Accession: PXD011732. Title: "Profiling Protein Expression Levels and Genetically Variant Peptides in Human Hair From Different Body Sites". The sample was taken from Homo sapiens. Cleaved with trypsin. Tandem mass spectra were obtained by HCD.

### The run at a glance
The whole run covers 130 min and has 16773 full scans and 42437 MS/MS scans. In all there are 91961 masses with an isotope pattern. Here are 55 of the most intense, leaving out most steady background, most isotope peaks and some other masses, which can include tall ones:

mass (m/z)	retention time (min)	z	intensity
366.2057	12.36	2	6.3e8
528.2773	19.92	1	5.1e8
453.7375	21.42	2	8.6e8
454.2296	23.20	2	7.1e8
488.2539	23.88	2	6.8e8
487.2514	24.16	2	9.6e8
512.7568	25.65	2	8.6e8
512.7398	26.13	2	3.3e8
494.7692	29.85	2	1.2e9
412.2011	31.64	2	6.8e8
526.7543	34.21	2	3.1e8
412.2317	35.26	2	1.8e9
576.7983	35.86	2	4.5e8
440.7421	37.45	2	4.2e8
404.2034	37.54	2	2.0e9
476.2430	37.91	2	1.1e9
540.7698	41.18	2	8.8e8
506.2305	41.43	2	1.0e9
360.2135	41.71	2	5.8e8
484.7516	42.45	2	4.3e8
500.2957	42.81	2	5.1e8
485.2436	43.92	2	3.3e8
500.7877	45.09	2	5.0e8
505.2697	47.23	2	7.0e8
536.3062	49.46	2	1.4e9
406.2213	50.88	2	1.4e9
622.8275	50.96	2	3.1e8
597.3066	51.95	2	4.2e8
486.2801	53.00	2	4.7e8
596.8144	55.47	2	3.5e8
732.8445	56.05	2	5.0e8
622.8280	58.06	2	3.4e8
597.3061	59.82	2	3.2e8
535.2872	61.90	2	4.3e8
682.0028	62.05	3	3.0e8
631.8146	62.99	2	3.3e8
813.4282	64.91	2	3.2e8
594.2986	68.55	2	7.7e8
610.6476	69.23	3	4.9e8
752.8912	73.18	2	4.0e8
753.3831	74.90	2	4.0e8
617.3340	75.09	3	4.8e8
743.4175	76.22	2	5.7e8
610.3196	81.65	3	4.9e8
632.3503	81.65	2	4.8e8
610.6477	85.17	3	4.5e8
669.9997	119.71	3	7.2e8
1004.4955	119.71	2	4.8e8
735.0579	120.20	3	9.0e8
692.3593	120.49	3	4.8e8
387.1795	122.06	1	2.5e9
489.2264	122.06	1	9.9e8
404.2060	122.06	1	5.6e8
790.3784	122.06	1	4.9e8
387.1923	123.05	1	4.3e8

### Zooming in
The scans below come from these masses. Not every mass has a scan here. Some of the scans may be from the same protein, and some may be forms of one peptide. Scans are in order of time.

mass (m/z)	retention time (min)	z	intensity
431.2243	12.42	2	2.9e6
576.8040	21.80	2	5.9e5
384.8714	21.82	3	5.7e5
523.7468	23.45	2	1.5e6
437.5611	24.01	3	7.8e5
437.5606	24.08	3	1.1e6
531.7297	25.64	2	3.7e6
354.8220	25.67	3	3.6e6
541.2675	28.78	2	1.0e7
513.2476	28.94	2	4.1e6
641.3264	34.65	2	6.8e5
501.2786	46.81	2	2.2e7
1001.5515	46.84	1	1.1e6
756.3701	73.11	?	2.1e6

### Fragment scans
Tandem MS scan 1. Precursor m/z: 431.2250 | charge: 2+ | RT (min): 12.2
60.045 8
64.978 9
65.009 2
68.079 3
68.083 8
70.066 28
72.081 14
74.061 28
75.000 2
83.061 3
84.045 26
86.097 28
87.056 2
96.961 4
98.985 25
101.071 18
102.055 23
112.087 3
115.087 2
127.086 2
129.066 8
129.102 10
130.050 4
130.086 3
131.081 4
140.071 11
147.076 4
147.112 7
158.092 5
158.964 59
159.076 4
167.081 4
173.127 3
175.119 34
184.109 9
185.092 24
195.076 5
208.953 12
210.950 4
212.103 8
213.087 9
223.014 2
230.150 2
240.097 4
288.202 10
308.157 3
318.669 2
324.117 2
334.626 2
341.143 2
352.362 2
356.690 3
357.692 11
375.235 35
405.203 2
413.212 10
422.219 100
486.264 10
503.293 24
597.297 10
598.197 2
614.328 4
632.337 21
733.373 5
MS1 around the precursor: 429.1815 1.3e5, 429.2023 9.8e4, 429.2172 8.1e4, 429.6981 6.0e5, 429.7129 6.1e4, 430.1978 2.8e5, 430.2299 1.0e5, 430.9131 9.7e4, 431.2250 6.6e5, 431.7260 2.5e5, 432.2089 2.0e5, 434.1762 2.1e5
Peak assignments:
  175.12 y_1 +R
  288.20 y_2 +L
  375.24 y_3 +S
  503.29 y_4 +Q
  632.34 y_5 +E
  158.09 y_1-NH3
  486.26 y_4-NH3
  614.33 y_5-H2O
  308.16 y_5-NH3 2+
  212.10 b_2-H2O
  213.09 b_2-NH3
  341.14 b_3-H2O
  101.07 a_1
  422.22 parent-H2O 2+
  60.05 immonium S
  74.06 immonium T
  84.05 immonium E-H2O
  86.10 immonium L/I
  102.06 immonium E
  112.09 immonium R-NH3
Sequence: QTEQSLR
Confidence: secure

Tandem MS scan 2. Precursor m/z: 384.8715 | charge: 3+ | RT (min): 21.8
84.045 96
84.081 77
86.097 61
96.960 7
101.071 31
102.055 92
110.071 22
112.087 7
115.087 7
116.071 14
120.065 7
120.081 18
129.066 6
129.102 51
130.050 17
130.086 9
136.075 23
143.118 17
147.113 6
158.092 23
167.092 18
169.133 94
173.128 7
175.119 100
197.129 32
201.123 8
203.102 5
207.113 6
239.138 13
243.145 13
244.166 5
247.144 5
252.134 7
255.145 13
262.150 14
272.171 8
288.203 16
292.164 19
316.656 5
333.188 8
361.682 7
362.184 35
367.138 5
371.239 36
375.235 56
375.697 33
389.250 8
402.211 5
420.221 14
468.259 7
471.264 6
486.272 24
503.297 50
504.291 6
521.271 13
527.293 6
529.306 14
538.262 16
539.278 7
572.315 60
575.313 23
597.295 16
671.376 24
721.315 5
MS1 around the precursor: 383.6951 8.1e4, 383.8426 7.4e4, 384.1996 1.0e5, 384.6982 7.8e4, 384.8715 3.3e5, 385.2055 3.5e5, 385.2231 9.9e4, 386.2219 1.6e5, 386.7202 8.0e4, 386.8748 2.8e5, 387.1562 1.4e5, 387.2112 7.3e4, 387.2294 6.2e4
Relative to scan 1, the neutral mass is about 291.16 Da heavier. The peaks in common include scan 1's y_1, y_2, y_3 and y_4.
Peak assignments:
  175.12 y_1 +R
  288.20 y_2 +L
  375.24 y_3 +S
  503.30 y_4 +Q
  292.16 b_2 +KY
  420.22 b_3 +Q
  521.27 b_4 +T
  158.09 y_1-NH3
  486.27 y_4-NH3
  243.15 y_4-H2O 2+
  402.21 b_3-H2O
  252.13 b_4-H2O 2+
  316.66 b_5-H2O 2+
  84.05 immonium E-H2O
  84.08 immonium K-NH3
  86.10 immonium L/I
  101.07 immonium Q
  102.06 immonium E
  112.09 immonium R-NH3
  136.08 immonium Y
Sequence: KYQTEQSLR
Confidence: secure

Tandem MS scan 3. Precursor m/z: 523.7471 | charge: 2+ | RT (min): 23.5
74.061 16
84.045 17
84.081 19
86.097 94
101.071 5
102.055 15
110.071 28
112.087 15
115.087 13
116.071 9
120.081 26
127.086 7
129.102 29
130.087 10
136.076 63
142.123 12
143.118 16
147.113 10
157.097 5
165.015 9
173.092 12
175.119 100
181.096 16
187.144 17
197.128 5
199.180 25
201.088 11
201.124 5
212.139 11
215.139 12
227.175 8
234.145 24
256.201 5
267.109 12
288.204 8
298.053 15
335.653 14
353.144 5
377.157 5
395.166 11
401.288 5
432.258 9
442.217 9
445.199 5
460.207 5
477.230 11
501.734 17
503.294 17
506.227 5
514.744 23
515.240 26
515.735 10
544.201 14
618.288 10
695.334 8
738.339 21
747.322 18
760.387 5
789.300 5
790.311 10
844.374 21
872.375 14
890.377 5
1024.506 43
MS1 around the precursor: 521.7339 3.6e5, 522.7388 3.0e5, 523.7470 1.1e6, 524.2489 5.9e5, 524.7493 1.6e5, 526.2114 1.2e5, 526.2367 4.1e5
Against scan 2, the neutral mass is about 106.11 Da lighter. The peaks in common include that scan's y_1, y_2 and y_4.
Peak assignments:
  175.12 y_1 +R
  288.20 y_2 +L
  503.29 y_4 +QS
  442.22 y_7 2+ +QTE(+21.98)
  544.20 b_4
  872.38 b_7 +QSL
  738.34 y_6-NH3
  514.74 parent-H2O 2+
  515.24 parent-NH3 2+
  74.06 immonium T
  84.05 immonium Q-NH3
  86.10 immonium L/I
  101.07 immonium Q
  112.09 immonium R-NH3
  136.08 immonium Y
Sequence: YQTEQSLR + a sodium ion in place of a proton (+21.982 Da) (site open)
Confidence: probable

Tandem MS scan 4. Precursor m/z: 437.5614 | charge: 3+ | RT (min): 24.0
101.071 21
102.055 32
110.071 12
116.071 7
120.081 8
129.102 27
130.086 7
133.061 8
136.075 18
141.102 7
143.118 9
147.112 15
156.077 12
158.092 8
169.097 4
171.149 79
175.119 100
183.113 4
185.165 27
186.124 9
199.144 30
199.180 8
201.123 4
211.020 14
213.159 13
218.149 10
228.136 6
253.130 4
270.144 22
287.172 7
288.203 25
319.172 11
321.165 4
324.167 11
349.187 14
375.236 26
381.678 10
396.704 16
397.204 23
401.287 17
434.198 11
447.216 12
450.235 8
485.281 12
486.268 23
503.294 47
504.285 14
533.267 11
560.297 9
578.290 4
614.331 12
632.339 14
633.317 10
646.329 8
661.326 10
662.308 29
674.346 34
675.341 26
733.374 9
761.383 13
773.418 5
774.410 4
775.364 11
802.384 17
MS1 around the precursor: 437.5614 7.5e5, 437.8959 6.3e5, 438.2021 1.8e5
Relative to scan 2, this peptide measures about 158.07 Da heavier. Recurring here: that scan's y_1, y_2, y_3 and y_4. Shifted by that mass: scan 2's b_2 to 450.24 (b_3 here), b_3 to 578.29 (b_4 here).
Peak assignments:
  175.12 y_1 +R
  288.20 y_2 +L
  375.24 y_3 +S
  503.29 y_4 +Q
  632.34 y_5 +E
  733.37 y_6 +T
  287.17 b_2 +(+57.02)-TK
  450.24 b_3 +Y
  578.29 b_4 +Q
  158.09 y_1-NH3
  485.28 y_4-H2O
  486.27 y_4-NH3
  614.33 y_5-H2O
  270.14 b_2-NH3
  661.33 b_5-H2O
  662.31 b_5-NH3
  101.07 immonium Q
  102.06 immonium E
  136.08 immonium Y
Sequence: (+57.02)-TKYQTEQSLR
Confidence: uncertain
Alternative assignments: TK(+57.02)YQTEQSLR (outside chance)
The peaks do not settle the modification site.

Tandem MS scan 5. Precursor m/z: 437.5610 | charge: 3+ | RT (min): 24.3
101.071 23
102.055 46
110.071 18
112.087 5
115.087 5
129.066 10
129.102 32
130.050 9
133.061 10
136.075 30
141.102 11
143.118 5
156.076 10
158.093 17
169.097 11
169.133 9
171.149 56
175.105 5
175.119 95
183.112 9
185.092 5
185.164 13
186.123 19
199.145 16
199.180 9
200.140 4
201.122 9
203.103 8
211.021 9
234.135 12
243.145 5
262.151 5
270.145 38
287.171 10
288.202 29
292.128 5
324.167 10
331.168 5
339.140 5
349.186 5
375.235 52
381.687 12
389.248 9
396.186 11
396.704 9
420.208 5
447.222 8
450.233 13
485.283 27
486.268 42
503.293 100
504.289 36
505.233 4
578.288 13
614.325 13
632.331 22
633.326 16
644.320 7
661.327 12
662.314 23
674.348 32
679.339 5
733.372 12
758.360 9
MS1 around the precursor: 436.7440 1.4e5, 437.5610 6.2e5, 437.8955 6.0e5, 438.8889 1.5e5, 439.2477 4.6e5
Against scan 2, the neutral mass is about 158.07 Da heavier. The peaks in common include that scan's y_1, y_2, y_3 and y_4. Moved by the same mass: that scan's b_2 to 450.23 (b_3 here), b_3 to 578.29 (b_4 here), b_4 to 679.34 (b_5 here).
Peak assignments:
  175.12 y_1 +R
  288.20 y_2 +L
  375.24 y_3 +S
  503.29 y_4 +Q
  632.33 y_5 +E
  733.37 y_6 +T
  287.17 b_2 +(+57.02)-TK
  450.23 b_3 +Y
  578.29 b_4 +Q
  679.34 b_5 +T
  158.09 y_1-NH3
  485.28 y_4-H2O
  486.27 y_4-NH3
  243.15 y_4-H2O 2+
  614.33 y_5-H2O
  270.15 b_2-NH3
  661.33 b_5-H2O
  662.31 b_5-NH3
  331.17 b_5-H2O 2+
  396.19 b_6-NH3 2+
  183.11 int SL-H2O
  201.12 int SL
  292.13 int YQ
  101.07 immonium Q
  102.06 immonium E
  112.09 immonium R-NH3
  136.08 immonium Y
Sequence: (+57.02)-TKYQTEQSLR
Confidence: uncertain
Alternative assignments: TK(+57.02)YQTEQSLR (outside chance)
The peaks do not settle the modification site.

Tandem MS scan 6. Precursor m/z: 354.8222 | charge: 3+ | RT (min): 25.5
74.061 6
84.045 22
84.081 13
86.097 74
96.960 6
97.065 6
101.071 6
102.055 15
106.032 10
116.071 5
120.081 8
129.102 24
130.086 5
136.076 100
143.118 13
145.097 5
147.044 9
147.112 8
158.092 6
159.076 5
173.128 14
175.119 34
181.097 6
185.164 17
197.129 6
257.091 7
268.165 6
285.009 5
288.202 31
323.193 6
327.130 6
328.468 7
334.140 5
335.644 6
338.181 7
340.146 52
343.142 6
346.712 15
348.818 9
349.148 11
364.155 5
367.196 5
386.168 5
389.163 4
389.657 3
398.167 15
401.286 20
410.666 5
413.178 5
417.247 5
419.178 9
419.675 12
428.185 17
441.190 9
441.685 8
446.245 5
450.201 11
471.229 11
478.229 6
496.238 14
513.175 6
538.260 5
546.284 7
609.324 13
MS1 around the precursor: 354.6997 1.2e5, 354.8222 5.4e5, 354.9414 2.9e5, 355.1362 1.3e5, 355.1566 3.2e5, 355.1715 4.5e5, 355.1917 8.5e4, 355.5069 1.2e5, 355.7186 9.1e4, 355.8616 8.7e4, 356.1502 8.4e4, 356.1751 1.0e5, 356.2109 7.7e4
Compared with scan 3, the neutral mass is about 15.97 Da heavier. Shared peaks include that scan's y_1 and y_2. Shifted by that mass, divided by the ion's charge: scan 3's y_7 2+ to 450.20.
Peak assignments:
  175.12 y_1 +R
  288.20 y_2 +L
  335.64 y_5 2+ +E(+37.95)QS
  386.17 y_6 2+ +T
  450.20 y_7 2+ +Q
  158.09 y_1-NH3
  327.13 y_5-NH3 2+
  441.19 y_7-H2O 2+
  441.69 y_7-NH3 2+
  348.82 parent-H2O 3+
  349.15 parent-NH3 3+
  74.06 immonium T
  84.05 immonium Q-NH3
  86.10 immonium L/I
  101.07 immonium Q
  136.08 immonium Y
Sequence: YQTEQSLR plus a calcium ion in place of two protons (+37.947 Da), site not determined
Confidence: probable

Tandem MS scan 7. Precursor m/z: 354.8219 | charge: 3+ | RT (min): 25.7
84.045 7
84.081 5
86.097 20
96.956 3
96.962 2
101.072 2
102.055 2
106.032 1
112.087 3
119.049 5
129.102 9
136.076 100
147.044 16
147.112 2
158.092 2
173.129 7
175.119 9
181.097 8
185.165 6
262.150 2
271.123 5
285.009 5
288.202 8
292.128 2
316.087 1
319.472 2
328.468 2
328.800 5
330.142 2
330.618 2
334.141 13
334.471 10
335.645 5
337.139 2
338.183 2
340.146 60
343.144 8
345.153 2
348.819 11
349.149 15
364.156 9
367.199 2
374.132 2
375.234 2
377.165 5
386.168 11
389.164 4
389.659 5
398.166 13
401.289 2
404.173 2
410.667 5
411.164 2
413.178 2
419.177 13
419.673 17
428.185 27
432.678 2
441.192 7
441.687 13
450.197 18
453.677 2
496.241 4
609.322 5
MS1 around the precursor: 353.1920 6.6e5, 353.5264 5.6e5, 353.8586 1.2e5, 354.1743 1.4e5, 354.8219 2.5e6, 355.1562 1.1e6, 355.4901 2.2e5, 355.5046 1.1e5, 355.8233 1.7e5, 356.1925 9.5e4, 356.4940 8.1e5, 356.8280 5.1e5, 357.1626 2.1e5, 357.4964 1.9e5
The same precursor as scan 6 and at about the same time. Recurring here: scan 6's y_1, y_2, y_5 2+, y_6 2+ and y_7 2+.
Peak assignments:
  175.12 y_1 +R
  288.20 y_2 +L
  375.23 y_3 +S
  335.65 y_5 2+ +E(+37.95)Q
  386.17 y_6 2+ +T
  450.20 y_7 2+ +Q
  292.13 b_2 +YQ
  158.09 y_1-NH3
  377.17 y_6-H2O 2+
  441.19 y_7-H2O 2+
  441.69 y_7-NH3 2+
  348.82 parent-H2O 3+
  349.15 parent-NH3 3+
  84.05 immonium Q-NH3
  86.10 immonium L/I
  101.07 immonium Q
  112.09 immonium R-NH3
  136.08 immonium Y
Sequence: YQTEQSLR, carrying a calcium ion in place of two protons (+37.947 Da) at an undetermined site
Confidence: probable

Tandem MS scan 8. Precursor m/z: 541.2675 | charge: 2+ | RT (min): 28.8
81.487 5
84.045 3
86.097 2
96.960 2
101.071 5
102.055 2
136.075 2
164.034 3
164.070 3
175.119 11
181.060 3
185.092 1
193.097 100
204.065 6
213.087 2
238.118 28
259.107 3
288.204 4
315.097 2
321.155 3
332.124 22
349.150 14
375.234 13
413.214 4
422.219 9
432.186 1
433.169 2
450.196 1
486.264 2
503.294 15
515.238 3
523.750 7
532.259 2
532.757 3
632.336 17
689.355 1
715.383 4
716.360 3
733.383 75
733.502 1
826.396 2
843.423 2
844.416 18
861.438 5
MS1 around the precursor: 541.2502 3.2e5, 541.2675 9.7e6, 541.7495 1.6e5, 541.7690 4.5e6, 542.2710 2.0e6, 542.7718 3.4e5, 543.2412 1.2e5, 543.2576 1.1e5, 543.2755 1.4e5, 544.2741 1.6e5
Peak assignments:
  175.12 y_1 +R
  288.20 y_2 +L
  375.23 y_3 +S
  503.29 y_4 +Q
  632.34 y_5 +E
  733.38 y_6 +T
  861.44 y_7 +Q
  349.15 b_2 +(+57.02)-YQ
  450.20 b_3 +T
  486.26 y_4-NH3
  716.36 y_6-NH3
  843.42 y_7-H2O
  844.42 y_7-NH3
  422.22 y_7-H2O 2+
  332.12 b_2-NH3
  432.19 b_3-H2O
  433.17 b_3-NH3
  193.10 a_1
  321.16 a_2
  532.26 parent-H2O 2+
  532.76 parent-NH3 2+
  84.05 immonium E-H2O
  86.10 immonium L/I
  101.07 immonium Q
  102.06 immonium E
  136.08 immonium Y
Sequence: (+57.02)-YQTEQSLR
Confidence: uncertain

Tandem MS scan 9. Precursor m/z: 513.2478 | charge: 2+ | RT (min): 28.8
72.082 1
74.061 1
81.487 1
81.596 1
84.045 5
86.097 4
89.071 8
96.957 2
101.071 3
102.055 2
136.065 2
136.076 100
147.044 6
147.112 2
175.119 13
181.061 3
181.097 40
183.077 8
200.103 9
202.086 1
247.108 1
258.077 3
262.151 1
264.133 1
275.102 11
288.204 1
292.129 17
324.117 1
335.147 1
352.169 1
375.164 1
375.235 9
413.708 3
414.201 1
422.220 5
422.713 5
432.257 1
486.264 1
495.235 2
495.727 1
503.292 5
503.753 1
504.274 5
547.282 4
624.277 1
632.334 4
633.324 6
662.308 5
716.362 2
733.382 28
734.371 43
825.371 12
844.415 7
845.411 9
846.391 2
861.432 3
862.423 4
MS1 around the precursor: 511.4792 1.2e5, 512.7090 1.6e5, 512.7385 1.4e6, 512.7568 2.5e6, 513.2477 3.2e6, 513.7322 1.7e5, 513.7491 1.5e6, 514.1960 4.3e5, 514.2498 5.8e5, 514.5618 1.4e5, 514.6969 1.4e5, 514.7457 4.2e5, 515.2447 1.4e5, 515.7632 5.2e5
Against scan 7, this peptide measures about 36.96 Da lighter. The peaks in common include scan 7's b_2, y_1, y_2 and y_3.
Peak assignments:
  175.12 y_1 +R
  288.20 y_2 +L
  375.24 y_3 +S
  504.27 y_4 +Q(+0.98)
  633.32 y_5 +E
  734.37 y_6 +T
  862.42 y_7 +Q
  292.13 b_2 +YQ
  486.26 y_4-H2O
  716.36 y_6-H2O
  844.42 y_7-H2O
  845.41 y_7-NH3
  422.71 y_7-H2O 2+
  275.10 b_2-NH3
  375.16 b_3-H2O
  264.13 a_2
  74.06 immonium T
  84.05 immonium E-H2O
  86.10 immonium L/I
  101.07 immonium Q
  102.06 immonium E
  136.08 immonium Y
Sequence: YQTEQ(+0.98)SLR
Confidence: probable

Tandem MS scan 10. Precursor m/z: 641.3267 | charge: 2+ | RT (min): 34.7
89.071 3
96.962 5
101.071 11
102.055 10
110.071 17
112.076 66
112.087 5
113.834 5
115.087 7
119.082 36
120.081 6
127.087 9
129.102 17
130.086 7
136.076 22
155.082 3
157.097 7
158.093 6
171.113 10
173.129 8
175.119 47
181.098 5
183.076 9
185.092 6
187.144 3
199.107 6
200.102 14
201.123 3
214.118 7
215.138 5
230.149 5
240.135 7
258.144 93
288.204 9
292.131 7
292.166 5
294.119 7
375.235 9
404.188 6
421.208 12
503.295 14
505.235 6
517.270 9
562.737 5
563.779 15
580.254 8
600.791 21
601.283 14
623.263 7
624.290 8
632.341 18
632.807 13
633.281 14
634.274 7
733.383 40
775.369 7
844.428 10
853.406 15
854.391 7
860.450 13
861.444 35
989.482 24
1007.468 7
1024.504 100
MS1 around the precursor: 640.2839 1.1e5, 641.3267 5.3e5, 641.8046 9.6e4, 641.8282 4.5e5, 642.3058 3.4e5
Against scan 2, the neutral mass is about 129.05 Da heavier. Recurring here: scan 2's y_1, y_2, y_3 and y_4. Moved by the same mass: scan 2's b_2 to 421.21 (b_3 here).
Peak assignments:
  175.12 y_1 +R
  288.20 y_2 +L
  375.24 y_3 +S
  503.30 y_4 +Q
  632.34 y_5 +E
  733.38 y_6 +T
  861.44 y_7 +Q
  1024.50 y_8 +Y
  258.14 b_2 +TK(+27.99)
  421.21 b_3 +Y
  158.09 y_1-NH3
  1007.47 y_8-NH3
  240.14 b_2-H2O
  404.19 b_3-NH3
  633.28 b_5-NH3
  230.15 a_2
  632.81 parent-NH3 2+
  173.13 int SL-CO
  201.12 int SL
  292.13 int YQ
  101.07 immonium Q
  102.06 immonium E
  112.09 immonium R-NH3
  136.08 immonium Y
Sequence: TK(+27.99)YQTEQSLR
Confidence: favoured
Alternative assignments: (+27.99)-TKYQTEQSLR (outside chance)
The peaks do not settle the modification site.

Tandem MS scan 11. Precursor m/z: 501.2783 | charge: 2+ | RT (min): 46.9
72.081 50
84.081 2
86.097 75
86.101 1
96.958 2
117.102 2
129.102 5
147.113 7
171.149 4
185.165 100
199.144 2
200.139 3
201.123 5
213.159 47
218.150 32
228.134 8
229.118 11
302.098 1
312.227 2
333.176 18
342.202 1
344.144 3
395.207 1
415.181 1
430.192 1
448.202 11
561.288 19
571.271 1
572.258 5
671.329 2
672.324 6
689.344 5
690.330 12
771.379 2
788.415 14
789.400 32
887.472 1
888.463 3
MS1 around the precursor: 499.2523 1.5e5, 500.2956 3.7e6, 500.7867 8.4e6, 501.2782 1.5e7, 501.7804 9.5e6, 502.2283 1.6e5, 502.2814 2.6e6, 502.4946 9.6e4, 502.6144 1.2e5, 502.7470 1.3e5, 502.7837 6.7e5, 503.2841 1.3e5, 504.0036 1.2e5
Peak assignments:
  147.11 y_1 +K
  218.15 y_2 +A
  333.18 y_3 +N(+0.98)
  448.20 y_4 +D
  561.29 y_5 +I
  690.33 y_6 +Q(+0.98)
  789.40 y_7 +V
  395.21 y_7 2+
  888.46 y_8 +V
  213.16 b_2 +LV
  312.23 b_3 +V
  129.10 y_1-H2O
  200.14 y_2-H2O
  201.12 y_2-NH3
  430.19 y_4-H2O
  672.32 y_6-H2O
  185.17 a_2
  171.15 int VV-CO
  199.14 int VV
  229.12 int VQ(+0.98)
  302.10 int DN(+0.98)A
  342.20 int VQ(+0.98)I
  344.14 int IDN(+0.98)
  415.18 int IDN(+0.98)A
  72.08 immonium V
  84.08 immonium K-NH3
  86.10 immonium L/I
Sequence: LVVQ(+0.98)IDN(+0.98)AK
Confidence: secure

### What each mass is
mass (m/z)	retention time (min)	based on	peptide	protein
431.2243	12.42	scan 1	QTEQSLR	KRT33B (or a close relative)
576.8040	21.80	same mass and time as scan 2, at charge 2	KYQTEQSLR	KRT33B (or a close relative)
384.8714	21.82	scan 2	KYQTEQSLR	KRT33B (or a close relative)
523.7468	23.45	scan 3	YQTEQSLR with a sodium ion in place of a proton (+21.982 Da) (unlocalised)	KRT33B (or a close relative)
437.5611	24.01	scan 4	(+57.02)-TKYQTEQSLR (uncertain)	KRT33B (or a close relative), if the peptide is right
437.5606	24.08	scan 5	(+57.02)-TKYQTEQSLR (uncertain)	KRT33B (or a close relative), if the peptide is right
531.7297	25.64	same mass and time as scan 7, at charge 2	YQTEQSLR with a calcium ion in place of two protons (+37.947 Da) (unlocalised)	KRT33B (or a close relative)
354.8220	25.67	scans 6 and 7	YQTEQSLR plus a calcium ion in place of two protons (+37.947 Da), site not determined	KRT33B (or a close relative)
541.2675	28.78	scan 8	(+57.02)-YQTEQSLR (only a guess)	KRT33B (or a close relative), if the peptide is right
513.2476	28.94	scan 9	YQTEQ(+0.98)SLR	KRT33B (or a close relative)
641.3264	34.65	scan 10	TK(+27.99)YQTEQSLR (site uncertain)	KRT33B (or a close relative)
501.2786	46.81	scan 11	LVVQ(+0.98)IDN(+0.98)AK	KRT33B (or a close relative)
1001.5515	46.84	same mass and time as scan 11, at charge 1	LVVQ(+0.98)IDN(+0.98)AK	KRT33B (or a close relative)
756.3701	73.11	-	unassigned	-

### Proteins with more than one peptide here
- Scans 1, 2, 3, 6, 7, 9, 10 and 11: 5 peptides of Keratin, type I cuticular Ha3-II (KRT33B, Q14525). These scans cover residues 127-135 and 143-152 of its 404 residues. 4 of the peptides could also come from a close relative. Scans 4, 5 and 8 may belong here too.